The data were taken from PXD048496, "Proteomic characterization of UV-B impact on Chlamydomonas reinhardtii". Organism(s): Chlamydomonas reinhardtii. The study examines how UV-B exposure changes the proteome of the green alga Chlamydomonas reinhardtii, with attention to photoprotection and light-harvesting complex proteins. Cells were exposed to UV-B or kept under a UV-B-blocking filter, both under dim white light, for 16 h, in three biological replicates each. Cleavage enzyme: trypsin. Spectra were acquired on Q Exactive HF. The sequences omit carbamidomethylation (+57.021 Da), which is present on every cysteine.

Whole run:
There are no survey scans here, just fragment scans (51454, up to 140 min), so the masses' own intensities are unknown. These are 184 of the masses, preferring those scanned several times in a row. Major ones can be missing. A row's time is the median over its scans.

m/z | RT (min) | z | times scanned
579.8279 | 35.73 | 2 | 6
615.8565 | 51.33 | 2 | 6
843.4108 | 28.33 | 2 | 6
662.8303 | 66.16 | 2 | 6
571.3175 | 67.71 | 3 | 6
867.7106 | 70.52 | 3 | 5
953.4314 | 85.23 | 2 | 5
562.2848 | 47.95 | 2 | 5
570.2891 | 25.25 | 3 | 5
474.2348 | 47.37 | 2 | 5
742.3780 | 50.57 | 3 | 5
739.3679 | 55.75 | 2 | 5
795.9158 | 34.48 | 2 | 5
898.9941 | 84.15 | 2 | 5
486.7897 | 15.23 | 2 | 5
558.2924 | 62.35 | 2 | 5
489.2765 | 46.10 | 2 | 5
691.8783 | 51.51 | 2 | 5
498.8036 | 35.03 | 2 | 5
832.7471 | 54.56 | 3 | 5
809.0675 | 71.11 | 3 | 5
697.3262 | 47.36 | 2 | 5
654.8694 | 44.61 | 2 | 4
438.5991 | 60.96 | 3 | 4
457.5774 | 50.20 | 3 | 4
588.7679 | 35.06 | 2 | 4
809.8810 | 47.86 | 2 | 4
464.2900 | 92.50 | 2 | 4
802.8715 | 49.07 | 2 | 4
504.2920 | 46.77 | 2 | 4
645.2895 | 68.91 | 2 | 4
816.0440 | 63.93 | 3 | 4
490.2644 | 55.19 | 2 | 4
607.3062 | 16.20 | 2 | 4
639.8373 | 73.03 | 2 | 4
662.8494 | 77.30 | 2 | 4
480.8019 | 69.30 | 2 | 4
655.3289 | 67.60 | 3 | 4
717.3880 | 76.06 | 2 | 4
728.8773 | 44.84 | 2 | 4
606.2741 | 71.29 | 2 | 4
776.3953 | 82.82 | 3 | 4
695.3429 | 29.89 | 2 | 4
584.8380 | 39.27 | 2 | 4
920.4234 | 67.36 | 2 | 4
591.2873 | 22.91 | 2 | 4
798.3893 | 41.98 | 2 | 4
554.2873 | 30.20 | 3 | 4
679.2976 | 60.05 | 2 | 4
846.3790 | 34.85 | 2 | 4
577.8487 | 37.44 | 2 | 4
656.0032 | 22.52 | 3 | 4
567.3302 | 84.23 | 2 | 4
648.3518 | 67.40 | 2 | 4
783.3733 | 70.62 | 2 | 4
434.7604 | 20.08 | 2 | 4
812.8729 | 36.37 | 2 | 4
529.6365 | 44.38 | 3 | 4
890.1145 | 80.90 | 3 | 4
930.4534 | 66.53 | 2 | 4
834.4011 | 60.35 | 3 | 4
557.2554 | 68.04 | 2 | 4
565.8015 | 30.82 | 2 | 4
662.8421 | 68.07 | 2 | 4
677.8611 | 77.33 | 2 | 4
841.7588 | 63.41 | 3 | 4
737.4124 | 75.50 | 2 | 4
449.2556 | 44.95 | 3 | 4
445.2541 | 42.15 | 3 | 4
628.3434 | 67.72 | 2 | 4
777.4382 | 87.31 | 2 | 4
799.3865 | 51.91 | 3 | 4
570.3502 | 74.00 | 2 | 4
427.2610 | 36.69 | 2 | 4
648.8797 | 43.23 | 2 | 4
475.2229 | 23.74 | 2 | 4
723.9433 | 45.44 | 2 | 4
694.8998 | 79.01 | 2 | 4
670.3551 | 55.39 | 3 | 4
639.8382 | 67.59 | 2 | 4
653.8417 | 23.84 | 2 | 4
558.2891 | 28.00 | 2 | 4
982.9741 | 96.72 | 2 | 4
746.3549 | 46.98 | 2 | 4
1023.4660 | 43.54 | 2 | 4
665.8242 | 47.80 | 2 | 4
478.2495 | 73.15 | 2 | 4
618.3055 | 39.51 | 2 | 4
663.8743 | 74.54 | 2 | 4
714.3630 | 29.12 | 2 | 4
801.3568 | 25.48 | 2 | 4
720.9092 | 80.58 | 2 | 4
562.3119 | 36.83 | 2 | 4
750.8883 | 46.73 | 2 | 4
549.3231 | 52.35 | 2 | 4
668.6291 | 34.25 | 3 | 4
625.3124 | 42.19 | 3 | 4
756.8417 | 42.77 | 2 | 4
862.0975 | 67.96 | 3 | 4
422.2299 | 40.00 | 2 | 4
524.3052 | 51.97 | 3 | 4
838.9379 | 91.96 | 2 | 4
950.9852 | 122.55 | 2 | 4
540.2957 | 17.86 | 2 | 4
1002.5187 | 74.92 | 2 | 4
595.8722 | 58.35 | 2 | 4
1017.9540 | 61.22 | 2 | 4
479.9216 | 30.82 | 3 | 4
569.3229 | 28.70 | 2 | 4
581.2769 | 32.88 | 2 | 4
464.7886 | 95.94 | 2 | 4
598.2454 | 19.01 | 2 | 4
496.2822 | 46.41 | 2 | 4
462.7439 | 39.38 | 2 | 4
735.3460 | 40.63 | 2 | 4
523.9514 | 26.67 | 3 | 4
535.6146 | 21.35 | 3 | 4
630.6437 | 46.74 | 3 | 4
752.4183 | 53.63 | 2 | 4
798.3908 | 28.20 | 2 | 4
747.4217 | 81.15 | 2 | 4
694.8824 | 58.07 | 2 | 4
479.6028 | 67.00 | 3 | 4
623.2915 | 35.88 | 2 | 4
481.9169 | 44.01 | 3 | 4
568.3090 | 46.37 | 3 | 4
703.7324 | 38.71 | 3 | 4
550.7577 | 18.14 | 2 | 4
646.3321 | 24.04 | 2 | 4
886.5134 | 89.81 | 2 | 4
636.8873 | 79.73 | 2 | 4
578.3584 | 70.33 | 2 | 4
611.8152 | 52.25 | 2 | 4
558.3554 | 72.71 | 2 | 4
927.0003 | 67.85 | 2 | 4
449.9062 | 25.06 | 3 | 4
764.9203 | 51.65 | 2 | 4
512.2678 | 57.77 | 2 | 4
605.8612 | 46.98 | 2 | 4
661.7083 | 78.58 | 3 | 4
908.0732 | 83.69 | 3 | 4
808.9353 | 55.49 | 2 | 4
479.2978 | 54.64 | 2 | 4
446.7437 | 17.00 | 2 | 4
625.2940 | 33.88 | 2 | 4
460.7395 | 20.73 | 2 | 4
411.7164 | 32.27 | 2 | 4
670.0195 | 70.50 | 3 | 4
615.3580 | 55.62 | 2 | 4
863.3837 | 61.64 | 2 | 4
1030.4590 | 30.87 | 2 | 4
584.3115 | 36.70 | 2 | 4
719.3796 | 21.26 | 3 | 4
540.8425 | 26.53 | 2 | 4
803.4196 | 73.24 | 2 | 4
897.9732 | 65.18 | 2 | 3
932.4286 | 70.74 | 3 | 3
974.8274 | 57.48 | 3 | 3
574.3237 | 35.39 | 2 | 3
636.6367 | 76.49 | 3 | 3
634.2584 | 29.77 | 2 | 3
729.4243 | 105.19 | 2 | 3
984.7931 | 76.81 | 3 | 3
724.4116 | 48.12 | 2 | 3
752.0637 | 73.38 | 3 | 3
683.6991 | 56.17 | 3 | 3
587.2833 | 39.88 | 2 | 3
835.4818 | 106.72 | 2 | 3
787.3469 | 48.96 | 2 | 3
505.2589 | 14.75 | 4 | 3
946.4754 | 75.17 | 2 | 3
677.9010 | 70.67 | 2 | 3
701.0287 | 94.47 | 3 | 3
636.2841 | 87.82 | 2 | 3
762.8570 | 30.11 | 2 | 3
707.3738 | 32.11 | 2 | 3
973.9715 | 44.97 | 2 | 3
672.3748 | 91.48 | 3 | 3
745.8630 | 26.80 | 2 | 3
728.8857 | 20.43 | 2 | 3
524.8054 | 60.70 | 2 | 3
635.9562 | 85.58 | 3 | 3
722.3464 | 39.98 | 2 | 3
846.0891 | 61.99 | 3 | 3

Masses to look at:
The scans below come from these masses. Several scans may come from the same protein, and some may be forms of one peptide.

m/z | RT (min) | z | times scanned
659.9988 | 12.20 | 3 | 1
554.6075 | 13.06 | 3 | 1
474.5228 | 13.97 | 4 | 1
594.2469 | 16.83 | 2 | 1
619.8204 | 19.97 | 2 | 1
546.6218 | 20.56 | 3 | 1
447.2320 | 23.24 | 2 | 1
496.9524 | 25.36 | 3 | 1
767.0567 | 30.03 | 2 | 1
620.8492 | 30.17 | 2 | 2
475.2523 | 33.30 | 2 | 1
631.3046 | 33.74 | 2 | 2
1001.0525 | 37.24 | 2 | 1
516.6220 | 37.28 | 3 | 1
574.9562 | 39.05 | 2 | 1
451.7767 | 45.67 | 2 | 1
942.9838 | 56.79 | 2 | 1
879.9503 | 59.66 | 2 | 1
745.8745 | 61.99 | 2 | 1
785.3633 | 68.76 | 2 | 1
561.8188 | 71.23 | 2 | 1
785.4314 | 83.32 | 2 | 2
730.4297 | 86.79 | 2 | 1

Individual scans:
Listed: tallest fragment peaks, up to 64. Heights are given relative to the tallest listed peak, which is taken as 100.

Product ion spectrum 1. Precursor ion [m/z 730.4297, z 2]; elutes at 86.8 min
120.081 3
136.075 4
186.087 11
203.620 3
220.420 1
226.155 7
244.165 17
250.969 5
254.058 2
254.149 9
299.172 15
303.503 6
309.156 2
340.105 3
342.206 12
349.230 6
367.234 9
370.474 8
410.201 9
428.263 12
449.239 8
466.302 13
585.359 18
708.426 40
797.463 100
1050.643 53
Match: [Gln->pyro-Glu]-QLGQPGVLVLEVPK
P(correct): 0.60
Source protein: PDZ domain-containing protein (CHLRE_12g498500v5, A0A2K3D3G2), if the peptide is right
Ion assignments:
ion	m/z
y2-H2O	226.155
y2	244.165
a3	254.149
LGQ internal	299.172
PGVL internal	367.234
b4	410.201
PGVLV internal	466.302
y5	585.359
y10	1050.643

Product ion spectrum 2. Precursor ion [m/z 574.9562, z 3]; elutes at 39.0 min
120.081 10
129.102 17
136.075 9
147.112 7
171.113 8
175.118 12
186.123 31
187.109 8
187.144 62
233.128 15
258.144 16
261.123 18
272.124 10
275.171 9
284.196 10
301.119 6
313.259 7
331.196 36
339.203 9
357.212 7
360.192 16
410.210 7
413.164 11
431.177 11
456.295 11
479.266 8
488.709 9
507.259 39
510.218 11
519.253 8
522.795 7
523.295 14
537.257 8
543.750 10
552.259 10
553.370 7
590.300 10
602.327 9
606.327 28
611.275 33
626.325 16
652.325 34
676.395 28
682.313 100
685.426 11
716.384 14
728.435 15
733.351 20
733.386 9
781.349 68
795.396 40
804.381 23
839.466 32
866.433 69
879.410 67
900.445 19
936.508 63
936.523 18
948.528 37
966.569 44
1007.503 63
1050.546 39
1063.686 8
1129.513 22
Match: TLDDVTAKLDNFDQK
P(correct): 0.99
Source protein: Mitochondrial chaperonin 60 (cpn60C, I2FKQ9)
Ion assignments:
ion	m/z
immonium F	120.081
y1-H2O	129.102
y1	147.112
a2	187.144
y2-NH3	258.144
y2	275.171
b9 2+	479.266
y4-H2O	519.253
y4	537.257
y10 2+	590.300
y7	879.410
y8	1007.503
Probably mixed in: GILAIAGSEYR, charge 2, m/z 575.32; its peaks: b2 171.113, y1 175.118, b3 284.196, y5 611.275, y6 682.313, y7 795.396, y8 866.433

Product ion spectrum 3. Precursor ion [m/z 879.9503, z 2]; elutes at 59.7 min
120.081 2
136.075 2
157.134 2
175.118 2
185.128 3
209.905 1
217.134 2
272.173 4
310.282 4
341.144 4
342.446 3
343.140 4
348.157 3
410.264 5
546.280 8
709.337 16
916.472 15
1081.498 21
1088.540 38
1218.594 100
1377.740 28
Match: AIELNPNNAIYWANR
P(correct): 0.90
Source protein: Serine/threonine-protein phosphatase 5 (CHLRE_07g326800v5, A8IHM8)
Ion assignments:
ion	m/z
immonium Y	136.075
a2	157.134
y1	175.118
b2	185.128
y4	546.280
y5	709.337
y10	1218.594

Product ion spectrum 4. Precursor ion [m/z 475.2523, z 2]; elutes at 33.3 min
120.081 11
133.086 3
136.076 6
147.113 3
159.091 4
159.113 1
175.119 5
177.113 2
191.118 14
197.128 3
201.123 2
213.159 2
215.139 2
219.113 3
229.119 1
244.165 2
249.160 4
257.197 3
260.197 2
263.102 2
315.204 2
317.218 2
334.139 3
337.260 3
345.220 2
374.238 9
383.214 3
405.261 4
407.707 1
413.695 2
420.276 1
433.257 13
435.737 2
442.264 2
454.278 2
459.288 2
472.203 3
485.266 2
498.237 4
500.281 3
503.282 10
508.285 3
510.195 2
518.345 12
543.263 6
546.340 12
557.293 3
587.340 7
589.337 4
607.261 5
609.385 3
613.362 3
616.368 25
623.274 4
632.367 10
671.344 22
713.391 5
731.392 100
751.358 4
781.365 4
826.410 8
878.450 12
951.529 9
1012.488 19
Match: AFDLEGGLK
P(correct): 0.99
Source protein: ER membrane protein complex subunit 1 (CHLRE_01g042550v5, A0A2K3E7I4)
Ion assignments:
ion	m/z
immonium F	120.081
y1	147.113
a2	191.118
DL-CO internal	201.123
b2	219.113
DL internal	229.119
y2	260.197
FD internal	263.102
y3	317.218
b3	334.139
y4	374.238
y5-H2O	485.266
y5	503.282
y6	616.368
y7	731.392

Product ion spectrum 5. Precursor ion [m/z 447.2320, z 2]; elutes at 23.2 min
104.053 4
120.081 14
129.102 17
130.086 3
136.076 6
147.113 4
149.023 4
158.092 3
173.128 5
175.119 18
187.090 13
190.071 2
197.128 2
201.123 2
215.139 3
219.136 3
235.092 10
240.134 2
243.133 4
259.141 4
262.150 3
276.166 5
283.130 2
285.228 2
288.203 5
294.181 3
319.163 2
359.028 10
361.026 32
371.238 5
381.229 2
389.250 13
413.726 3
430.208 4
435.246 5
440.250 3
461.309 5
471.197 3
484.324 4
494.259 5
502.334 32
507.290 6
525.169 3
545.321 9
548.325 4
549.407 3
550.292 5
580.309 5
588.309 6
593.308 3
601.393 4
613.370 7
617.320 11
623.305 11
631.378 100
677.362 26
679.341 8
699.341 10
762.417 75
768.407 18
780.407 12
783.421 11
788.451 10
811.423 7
Match: MMEIITR
P(correct): 0.99
Source protein: Small ribosomal subunit protein eS1 (CHLREDRAFT_168484, A8HS48)
Ion assignments:
ion	m/z
immonium M	104.053
y1-NH3	158.092
y1	175.119
IT-H2O internal	197.128
IT internal	215.139
a2	235.092
EI internal	243.133
y2-NH3	259.141
y2	276.166
y3-H2O	371.238
y3	389.250
y4-H2O	484.324
y4	502.334
y5-H2O	613.370
y5	631.378
y6	762.417

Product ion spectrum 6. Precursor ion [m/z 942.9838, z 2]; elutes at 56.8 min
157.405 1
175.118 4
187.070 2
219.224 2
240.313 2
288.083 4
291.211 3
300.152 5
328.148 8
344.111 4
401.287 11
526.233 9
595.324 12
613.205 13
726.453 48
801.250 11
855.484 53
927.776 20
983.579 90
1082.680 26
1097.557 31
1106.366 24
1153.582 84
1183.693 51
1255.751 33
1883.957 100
Match: [Acetyl]-ADDGETATVKEPLDLIR
P(correct): 0.90
Source protein: Sm domain-containing protein (CHLRE_16g662300v5, A8J8R7)
Ion assignments:
ion	m/z
y1	175.118
GE internal	187.070
DDG internal	288.083
b3	344.111
y3	401.287
b6-H2O	613.205
y6	726.453
y7	855.484
y8	983.579
y10	1183.693

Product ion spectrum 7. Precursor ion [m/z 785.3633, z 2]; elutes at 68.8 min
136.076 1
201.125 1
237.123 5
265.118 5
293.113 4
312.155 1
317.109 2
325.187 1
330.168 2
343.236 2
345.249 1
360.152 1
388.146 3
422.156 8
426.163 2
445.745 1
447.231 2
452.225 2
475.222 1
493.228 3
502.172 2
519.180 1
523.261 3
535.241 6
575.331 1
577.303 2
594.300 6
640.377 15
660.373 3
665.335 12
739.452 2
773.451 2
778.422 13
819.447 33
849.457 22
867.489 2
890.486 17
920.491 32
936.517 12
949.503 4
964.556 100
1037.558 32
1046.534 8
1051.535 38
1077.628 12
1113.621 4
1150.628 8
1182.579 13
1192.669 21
Match: SDNAMMAALAAAGYGR
P(correct): 0.99
Source protein: 5-methyltetrahydropteroyltriglutamate--homocysteine S-methyltransferase (CHLRE_03g180750v5, A8JH37)
Ion assignments:
ion	m/z
immonium Y	136.076
b3	317.109
a4	360.152
b4	388.146
y4	452.225
y5	523.261
y6	594.300
y7	665.335
y8	778.422
y9	849.457
y10	920.491
y11	1051.535
y12	1182.579

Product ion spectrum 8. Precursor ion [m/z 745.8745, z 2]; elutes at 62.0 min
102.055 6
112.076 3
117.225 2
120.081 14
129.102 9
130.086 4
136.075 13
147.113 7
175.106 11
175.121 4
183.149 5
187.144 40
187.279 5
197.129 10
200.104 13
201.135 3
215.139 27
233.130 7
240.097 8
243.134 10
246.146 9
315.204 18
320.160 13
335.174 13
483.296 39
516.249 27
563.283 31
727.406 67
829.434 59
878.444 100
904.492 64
Match: TLENELEVVEGMK
P(correct): 0.90
Source protein: Mitochondrial chaperonin 60 (cpn60C, I2FKQ9)
Ion assignments:
ion	m/z
immonium E	102.055
y1-H2O	129.102
y1-NH3	130.086
y1	147.113
a2	187.144
b2-H2O	197.129
b2	215.139
y3	335.174
y5	563.283
y8	904.492

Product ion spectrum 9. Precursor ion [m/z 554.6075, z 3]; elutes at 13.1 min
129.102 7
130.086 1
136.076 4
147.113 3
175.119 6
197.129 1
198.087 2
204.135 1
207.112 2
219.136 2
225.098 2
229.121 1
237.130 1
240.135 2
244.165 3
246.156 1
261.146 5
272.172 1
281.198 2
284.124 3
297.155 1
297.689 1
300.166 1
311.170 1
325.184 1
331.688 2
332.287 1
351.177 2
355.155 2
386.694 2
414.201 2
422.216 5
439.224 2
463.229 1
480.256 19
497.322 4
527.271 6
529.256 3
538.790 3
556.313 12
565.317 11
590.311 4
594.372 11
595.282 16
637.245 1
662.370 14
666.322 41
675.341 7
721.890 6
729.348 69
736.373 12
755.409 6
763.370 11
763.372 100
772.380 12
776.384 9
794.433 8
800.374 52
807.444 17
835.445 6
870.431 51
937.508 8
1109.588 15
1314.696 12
Match: VRPM[Oxidation]GGDAVPADYAAR
P(correct): 0.99
Source protein: Phosphotyrosine protein phosphatase I domain-containing protein (CHLRE_14g632767v5, A0A2K3CYU2)
Ion assignments:
ion	m/z
immonium Y	136.076
y1	175.119
VP internal	197.129
y2	246.156
PAD internal	284.124
y3-NH3	300.166
y4-NH3	463.229
y4	480.256
y5	595.282
y6	666.322
b8-CH4SO	736.373
y7	763.372
a8	772.380
b8	800.374
b9-CH4SO	835.445

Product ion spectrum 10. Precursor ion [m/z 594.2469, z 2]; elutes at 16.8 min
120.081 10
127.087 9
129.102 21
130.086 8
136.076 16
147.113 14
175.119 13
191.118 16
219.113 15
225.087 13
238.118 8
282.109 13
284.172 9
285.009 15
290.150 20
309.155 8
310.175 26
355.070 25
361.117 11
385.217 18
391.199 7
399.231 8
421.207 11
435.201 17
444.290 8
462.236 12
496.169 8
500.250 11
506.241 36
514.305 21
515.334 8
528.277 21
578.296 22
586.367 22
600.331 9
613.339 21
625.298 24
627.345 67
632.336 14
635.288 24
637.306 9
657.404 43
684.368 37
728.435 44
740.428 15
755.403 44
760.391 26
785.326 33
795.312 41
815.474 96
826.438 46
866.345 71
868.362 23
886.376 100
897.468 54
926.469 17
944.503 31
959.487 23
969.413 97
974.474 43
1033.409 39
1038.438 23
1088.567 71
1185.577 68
Match: GPM[Oxidation]TCWEYK
P(correct): 0.99
Source protein: 5-methyltetrahydropteroyltriglutamate--homocysteine S-methyltransferase (CHLRE_03g180750v5, A8JH37)
Ion assignments:
ion	m/z
a2	127.087
y1-H2O	129.102
y1-NH3	130.086
immonium Y	136.076
y1	147.113
b3-CH4SO	238.118
y2	310.175
y3-H2O	421.207
y4	625.298
y5	785.326
y6-H2O	868.362
y6	886.376
y7-CH4SO	969.413
y7	1033.409
Probably mixed in: NKGVEVLTAACEACQK, charge 3, m/z 593.29; its peaks: y3 435.201, y4 506.241, b5 528.277, b6 627.345, b7 740.428, y6 795.312, y7 866.345, y9 1038.438

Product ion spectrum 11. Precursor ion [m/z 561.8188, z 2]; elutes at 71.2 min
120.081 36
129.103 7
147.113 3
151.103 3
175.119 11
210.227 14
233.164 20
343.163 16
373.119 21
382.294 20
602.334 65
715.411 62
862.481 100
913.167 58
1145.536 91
Match: FLFLGQEIR
P(correct): 0.99
Source protein: Dynein-1-beta heavy chain, flagellar inner arm I1 complex (DHC10, Q9MBF8)
Ion assignments:
ion	m/z
immonium F	120.081
y1	175.119
a2	233.164
y5	602.334
y6	715.411
y7	862.481

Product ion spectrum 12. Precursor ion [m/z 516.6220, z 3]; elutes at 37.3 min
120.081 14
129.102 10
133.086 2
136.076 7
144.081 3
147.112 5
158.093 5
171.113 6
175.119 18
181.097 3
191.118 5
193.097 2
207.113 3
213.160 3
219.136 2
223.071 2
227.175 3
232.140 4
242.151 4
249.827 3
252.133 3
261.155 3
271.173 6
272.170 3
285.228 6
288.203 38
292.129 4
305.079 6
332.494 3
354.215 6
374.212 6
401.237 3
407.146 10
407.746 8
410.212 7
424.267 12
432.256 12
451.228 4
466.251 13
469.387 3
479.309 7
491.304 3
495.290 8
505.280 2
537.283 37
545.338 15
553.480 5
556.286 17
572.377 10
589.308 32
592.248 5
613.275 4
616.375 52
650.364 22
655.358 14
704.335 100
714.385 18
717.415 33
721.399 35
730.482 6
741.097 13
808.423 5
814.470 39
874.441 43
Match: KQQTDLLALYQAR
P(correct): 0.75
Source protein: Uncharacterized protein (CHLRE_06g259600v5, A0A2K3DMM6), if the peptide is right
Ion assignments:
ion	m/z
b2-H2O 2+	120.081
immonium Y	136.076
y1-NH3	158.093
y1	175.119
y3	374.212
y4	537.283
y5	650.364
b6	714.385
y6	721.399

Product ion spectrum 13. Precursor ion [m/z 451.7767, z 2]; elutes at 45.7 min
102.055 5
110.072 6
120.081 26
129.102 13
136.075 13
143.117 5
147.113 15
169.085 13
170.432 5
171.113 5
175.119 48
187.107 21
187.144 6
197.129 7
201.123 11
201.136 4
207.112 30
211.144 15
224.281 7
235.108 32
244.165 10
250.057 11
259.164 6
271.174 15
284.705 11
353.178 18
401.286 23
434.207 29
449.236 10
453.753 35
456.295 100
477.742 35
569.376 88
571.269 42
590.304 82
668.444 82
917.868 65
Match: SFVIPIAR
P(correct): 0.98
Source protein: Dynein-1-beta heavy chain, flagellar inner arm I1 complex (DHC10, Q9MBF8)
Ion assignments:
ion	m/z
immonium F	120.081
y1	175.119
a2	207.112
IP internal	211.144
b2	235.108
y4	456.295
y5	569.376
y6	668.444

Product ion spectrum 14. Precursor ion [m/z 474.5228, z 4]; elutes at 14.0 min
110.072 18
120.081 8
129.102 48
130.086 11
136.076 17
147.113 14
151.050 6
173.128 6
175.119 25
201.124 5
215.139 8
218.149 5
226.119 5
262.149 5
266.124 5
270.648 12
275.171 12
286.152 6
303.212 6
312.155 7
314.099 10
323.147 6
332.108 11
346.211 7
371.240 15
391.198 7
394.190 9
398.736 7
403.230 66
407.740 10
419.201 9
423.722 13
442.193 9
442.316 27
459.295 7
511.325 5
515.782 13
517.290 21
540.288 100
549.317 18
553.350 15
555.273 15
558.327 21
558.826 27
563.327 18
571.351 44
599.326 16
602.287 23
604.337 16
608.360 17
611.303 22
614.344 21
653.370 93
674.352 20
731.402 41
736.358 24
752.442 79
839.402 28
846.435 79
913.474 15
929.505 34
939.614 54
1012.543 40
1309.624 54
Match: RITVTKDDTIVLHGAGAK
P(correct): 0.99
Source protein: Mitochondrial chaperonin 60 (cpn60C, I2FKQ9)
Ion assignments:
ion	m/z
immonium H	110.072
y1-H2O	129.102
y1-NH3	130.086
y1	147.113
y2-NH3	201.124
IT internal	215.139
y2	218.149
HGA internal	266.124
y6 2+	270.648
y3	275.171
DDT-H2O internal	314.099
HGAG internal	323.147
DDT internal	332.108
y4	346.211
b3	371.240
b7-H2O 2+	398.736
y5	403.230
b7 2+	407.740
b9 2+	515.782
b14 3+	517.290
y6	540.288
b5-H2O	553.350
b5	571.351
y7	653.370
y8	752.442
b8	929.505
b9-H2O	1012.543

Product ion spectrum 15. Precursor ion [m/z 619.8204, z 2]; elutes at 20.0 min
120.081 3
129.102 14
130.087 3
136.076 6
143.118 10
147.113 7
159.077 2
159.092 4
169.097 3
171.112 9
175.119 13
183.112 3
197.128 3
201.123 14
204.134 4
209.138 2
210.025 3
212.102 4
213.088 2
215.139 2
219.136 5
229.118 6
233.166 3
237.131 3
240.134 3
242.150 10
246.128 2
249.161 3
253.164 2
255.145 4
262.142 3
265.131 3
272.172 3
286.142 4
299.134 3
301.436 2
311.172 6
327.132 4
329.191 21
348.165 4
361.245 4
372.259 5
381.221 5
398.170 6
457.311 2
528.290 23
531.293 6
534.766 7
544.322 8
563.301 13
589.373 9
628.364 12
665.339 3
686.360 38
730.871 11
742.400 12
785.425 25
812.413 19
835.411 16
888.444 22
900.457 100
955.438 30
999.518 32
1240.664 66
Match: [Formyl]-SPNAVNPVVEGK
P(correct): 0.40
Source protein: Superoxide dismutase (Q42683), if the peptide is right
Ion assignments:
ion	m/z
y1-H2O	129.102
y1-NH3	130.087
y1	147.113
y2	204.134
b2	213.088
a3	299.134
b3	327.132
b4	398.170
y6	628.364
y7	742.400
b9-H2O	888.444

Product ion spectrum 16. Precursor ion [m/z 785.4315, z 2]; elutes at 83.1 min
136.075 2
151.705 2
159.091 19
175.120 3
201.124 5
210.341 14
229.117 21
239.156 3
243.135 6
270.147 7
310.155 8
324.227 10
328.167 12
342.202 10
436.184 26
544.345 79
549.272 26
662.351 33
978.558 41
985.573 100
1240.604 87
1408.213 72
Match: VELENPLILICEK
P(correct): 0.99
Source protein: Mitochondrial chaperonin 60 (cpn60C, I2FKQ9)
Ion assignments:
ion	m/z
a2	201.124
b2	229.117
PLI internal	324.227
b3	342.202
y3	436.184
y4	549.272
y5	662.351
y8	985.573

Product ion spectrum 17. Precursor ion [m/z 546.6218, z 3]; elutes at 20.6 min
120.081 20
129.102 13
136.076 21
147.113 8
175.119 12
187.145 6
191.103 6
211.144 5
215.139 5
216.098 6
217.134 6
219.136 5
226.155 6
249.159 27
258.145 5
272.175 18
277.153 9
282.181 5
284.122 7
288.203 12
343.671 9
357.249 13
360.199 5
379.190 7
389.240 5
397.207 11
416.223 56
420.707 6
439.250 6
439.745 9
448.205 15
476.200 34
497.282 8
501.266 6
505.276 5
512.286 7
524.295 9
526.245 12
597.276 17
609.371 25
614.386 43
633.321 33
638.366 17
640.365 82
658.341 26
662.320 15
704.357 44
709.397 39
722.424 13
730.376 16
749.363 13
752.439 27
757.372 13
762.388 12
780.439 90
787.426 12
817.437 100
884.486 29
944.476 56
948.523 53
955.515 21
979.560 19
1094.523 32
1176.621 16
Match: IERPAAAAPAVEEAATA
P(correct): 0.99
Source protein: Small ribosomal subunit protein eS1 (CHLREDRAFT_168484, A8HS48)
Ion assignments:
ion	m/z
y2	191.103
a2	215.139
b9 2+	439.250
b11 2+	524.295
b6	638.366
b7	709.397
a8	752.439
b8	780.439
b10	948.523
b12	1176.621

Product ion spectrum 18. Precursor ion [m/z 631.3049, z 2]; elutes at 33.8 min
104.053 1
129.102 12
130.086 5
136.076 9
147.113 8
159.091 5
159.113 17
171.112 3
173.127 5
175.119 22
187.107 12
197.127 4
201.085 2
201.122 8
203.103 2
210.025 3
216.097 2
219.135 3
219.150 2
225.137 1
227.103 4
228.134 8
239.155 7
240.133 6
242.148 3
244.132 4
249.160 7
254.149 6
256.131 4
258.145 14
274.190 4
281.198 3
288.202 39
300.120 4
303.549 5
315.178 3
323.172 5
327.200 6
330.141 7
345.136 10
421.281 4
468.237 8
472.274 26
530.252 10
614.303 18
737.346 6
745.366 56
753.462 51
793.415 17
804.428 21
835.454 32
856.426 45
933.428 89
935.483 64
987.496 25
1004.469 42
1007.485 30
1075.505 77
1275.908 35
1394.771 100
Match: SVAAGMNPMDLR
P(correct): 0.99
Source protein: Mitochondrial chaperonin 60 (cpn60C, I2FKQ9)
Ion assignments:
ion	m/z
immonium M	104.053
a2	159.113
y1	175.119
b2	187.107
b3-H2O	240.133
VAA internal	242.148
b3	258.145
y2	288.202
y6	745.366
y8	933.428
y9	1004.469
y10	1075.505

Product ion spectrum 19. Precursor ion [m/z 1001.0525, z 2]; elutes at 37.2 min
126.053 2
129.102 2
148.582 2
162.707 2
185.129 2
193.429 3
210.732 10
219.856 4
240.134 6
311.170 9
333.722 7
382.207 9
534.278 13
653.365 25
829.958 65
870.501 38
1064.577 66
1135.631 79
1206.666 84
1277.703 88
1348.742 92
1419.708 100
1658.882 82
Match: LAASPAAAAAAAGHGAVVQLQR
P(correct): 0.90
Source protein: 5-methyltetrahydropteroyltriglutamate--homocysteine S-methyltransferase (CHLRE_03g180750v5, A8JH37)
Ion assignments:
ion	m/z
b2	185.129
PAA internal	240.134
PAAA internal	311.170
PAAAA internal	382.207
b8	653.365
y18 2+	829.958
y8	870.501
y10	1064.577
y11	1135.631
y12	1206.666
y13	1277.703
y14	1348.742
y18	1658.882

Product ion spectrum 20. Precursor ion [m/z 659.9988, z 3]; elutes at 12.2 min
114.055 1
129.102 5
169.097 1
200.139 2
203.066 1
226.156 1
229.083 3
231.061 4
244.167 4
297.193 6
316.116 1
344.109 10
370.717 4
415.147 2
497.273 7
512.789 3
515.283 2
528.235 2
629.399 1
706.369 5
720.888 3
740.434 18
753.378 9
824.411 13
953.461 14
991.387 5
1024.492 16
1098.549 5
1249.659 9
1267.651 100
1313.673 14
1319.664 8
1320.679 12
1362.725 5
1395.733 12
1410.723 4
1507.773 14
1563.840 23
Match: [Acetyl]-ADDAPAKPTEEAPKAEAPK
P(correct): 0.99
Source protein: RNA helicase (CHLRE_06g306850v5, A0A2K3DRJ8)
Ion assignments:
ion	m/z
b1	114.055
y1-H2O	129.102
AP internal	169.097
AK internal	200.139
DD-CO internal	203.066
y2-H2O	226.156
b2	229.083
DD internal	231.061
y2	244.167
y3-H2O	297.193
a3	316.116
b3	344.109
y7 2+	370.717
b4	415.147
y5-H2O	497.273
y5	515.283
PTEEA internal	528.235
y7	740.434
y12-H2O	1249.659
y12	1267.651
y13	1395.733
y15	1563.840

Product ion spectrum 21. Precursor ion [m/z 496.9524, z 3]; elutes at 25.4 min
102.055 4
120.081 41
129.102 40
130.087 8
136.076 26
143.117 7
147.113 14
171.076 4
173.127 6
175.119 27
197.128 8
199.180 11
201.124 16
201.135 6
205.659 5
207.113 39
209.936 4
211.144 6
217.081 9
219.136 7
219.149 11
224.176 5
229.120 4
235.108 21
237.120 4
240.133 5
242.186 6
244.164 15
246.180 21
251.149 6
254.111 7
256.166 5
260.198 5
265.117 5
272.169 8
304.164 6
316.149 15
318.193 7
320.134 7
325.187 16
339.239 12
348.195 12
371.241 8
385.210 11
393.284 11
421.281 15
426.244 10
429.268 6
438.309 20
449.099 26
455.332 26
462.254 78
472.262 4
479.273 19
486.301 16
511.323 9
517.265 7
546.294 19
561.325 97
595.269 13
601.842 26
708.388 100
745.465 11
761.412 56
Match: KLPVQSGAFVSEVK
P(correct): 0.99
Source protein: ER membrane protein complex subunit 1 (CHLRE_01g042550v5, A0A2K3E7I4)
Ion assignments:
ion	m/z
immonium E	102.055
immonium F	120.081
y1-H2O	129.102
y1-NH3	130.087
y1	147.113
PV internal	197.128
EV-CO internal	201.124
b4-NH3 2+	211.144
SE internal	217.081
b2-H2O	224.176
EV internal	229.120
b2	242.186
y2	246.180
VSE internal	316.149
b6-H2O 2+	318.193
PVQ internal	325.187
b3	339.239
b4-NH3	421.281
b4	438.309
y4	462.254
y10-H2O 2+	517.265
y5	561.325
y6	708.388
y7-H2O	761.412

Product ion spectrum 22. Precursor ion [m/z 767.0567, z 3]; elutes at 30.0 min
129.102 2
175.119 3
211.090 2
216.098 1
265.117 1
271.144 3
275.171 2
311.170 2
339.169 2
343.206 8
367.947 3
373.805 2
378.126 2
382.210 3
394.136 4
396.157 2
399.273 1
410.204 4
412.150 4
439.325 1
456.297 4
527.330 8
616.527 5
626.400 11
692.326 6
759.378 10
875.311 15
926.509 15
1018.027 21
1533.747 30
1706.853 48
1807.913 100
Match: YTNITSTSTASELEVGGSGLRR
P(correct): 0.60
Source protein: RNA helicase (CHLRE_06g306850v5, A0A2K3DRJ8), if the peptide is right
Ion assignments:
ion	m/z
y1	175.119
TN internal	216.098
b2	265.117
y20 2+	1018.027
y17	1706.853
y18	1807.913

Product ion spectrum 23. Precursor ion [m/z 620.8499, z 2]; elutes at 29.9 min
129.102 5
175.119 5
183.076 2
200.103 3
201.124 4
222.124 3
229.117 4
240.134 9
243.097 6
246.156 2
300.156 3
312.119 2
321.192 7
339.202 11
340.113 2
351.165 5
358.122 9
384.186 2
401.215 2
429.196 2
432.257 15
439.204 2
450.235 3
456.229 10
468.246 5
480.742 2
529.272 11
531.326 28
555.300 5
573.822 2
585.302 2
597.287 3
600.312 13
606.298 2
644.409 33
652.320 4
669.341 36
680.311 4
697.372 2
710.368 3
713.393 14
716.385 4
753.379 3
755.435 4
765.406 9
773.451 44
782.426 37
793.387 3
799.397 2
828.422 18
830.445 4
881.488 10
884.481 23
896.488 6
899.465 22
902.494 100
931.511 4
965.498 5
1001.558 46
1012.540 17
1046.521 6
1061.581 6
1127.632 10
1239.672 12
Match: [Gln->pyro-Glu]-QKVEEIVSVAR
P(correct): 0.99
Source protein: 5-methyltetrahydropteroyltriglutamate--homocysteine S-methyltransferase (CHLRE_03g180750v5, A8JH37)
Ion assignments:
ion	m/z
y1	175.119
VE-CO internal	201.124
b2-H2O	222.124
VE internal	229.117
b2	240.134
y2	246.156
b3-H2O	321.192
b3	339.202
y4	432.257
b4-H2O	450.235
b4	468.246
y5	531.326
b5	597.287
y6	644.409
b6	710.368
y7-H2O	755.435
y7	773.451
y8-H2O	884.481
y8	902.494
y9	1001.558

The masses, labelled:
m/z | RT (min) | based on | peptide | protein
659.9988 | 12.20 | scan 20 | [Acetyl]-ADDAPAKPTEEAPKAEAPK | RNA helicase (A0A2K3DRJ8)
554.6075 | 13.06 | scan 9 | VRPM[Oxidation]GGDAVPADYAAR | Phosphotyrosine protein phosphatase I domain-containing protein (A0A2K3CYU2)
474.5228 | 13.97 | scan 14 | RITVTKDDTIVLHGAGAK | cpn60C
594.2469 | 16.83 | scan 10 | GPM[Oxidation]TCWEYK | 5-methyltetrahydropteroyltriglutamate--homocysteine S-methyltransferase (A8JH37)
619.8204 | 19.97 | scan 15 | [Formyl]-SPNAVNPVVEGK (only a guess) | Superoxide dismutase (Q42683), if the peptide is right
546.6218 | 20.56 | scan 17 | IERPAAAAPAVEEAATA | CHLREDRAFT_168484
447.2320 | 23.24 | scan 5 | MMEIITR | CHLREDRAFT_168484
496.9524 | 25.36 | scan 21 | KLPVQSGAFVSEVK | ER membrane protein complex subunit 1 (A0A2K3E7I4)
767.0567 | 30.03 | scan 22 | YTNITSTSTASELEVGGSGLRR (uncertain) | RNA helicase (A0A2K3DRJ8), if the peptide is right
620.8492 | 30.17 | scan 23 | [Gln->pyro-Glu]-QKVEEIVSVAR | 5-methyltetrahydropteroyltriglutamate--homocysteine S-methyltransferase (A8JH37)
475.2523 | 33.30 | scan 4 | AFDLEGGLK | ER membrane protein complex subunit 1 (A0A2K3E7I4)
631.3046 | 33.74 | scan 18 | SVAAGMNPMDLR | cpn60C
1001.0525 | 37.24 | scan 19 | LAASPAAAAAAAGHGAVVQLQR | 5-methyltetrahydropteroyltriglutamate--homocysteine S-methyltransferase (A8JH37)
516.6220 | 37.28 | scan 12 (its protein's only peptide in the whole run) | KQQTDLLALYQAR (uncertain) | Uncharacterized protein (A0A2K3DMM6), if the peptide is right (rests on one peptide)
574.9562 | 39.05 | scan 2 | TLDDVTAKLDNFDQK | cpn60C
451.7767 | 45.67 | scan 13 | SFVIPIAR | DHC10
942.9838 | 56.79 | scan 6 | [Acetyl]-ADDGETATVKEPLDLIR | Sm domain-containing protein (A8J8R7)
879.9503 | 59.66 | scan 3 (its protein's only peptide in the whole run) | AIELNPNNAIYWANR | Serine/threonine-protein phosphatase 5 (A8IHM8) (rests on one peptide)
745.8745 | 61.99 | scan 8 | TLENELEVVEGMK | cpn60C
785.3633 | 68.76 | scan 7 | SDNAMMAALAAAGYGR | 5-methyltetrahydropteroyltriglutamate--homocysteine S-methyltransferase (A8JH37)
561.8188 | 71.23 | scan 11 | FLFLGQEIR | DHC10
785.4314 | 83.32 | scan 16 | VELENPLILICEK | cpn60C
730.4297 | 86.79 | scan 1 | [Gln->pyro-Glu]-QLGQPGVLVLEVPK (uncertain) | PDZ domain-containing protein (A0A2K3D3G2), if the peptide is right

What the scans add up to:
- Scans 2, 8, 14, 16 and 18: 5 peptides of Mitochondrial chaperonin 60 (cpn60C, I2FKQ9). These scans cover residues 133-144, 209-221, 240-252, 349-366 and 452-466 of its 571 residues.
- Scans 4 and 21: 2 peptides of ER membrane protein complex subunit 1 (CHLRE_01g042550v5, A0A2K3E7I4). These scans cover residues 109-117 and 121-134 of its 972 residues.
- Scans 5 and 17: 2 peptides of Small ribosomal subunit protein eS1 (CHLREDRAFT_168484, A8HS48). These scans cover residues 168-174 and 243-259 of its 259 residues.
- Scans 7, 10, 19 and 23: 4 peptides of 5-methyltetrahydropteroyltriglutamate--homocysteine S-methyltransferase (CHLRE_03g180750v5, A8JH37). These scans cover residues 375-407, 549-557 and 688-703 of its 815 residues.
- Scans 11 and 13: 2 peptides of Dynein-1-beta heavy chain, flagellar inner arm I1 complex (DHC10, Q9MBF8). These scans cover residues 1928-1936 and 2021-2028 of its 4513 residues.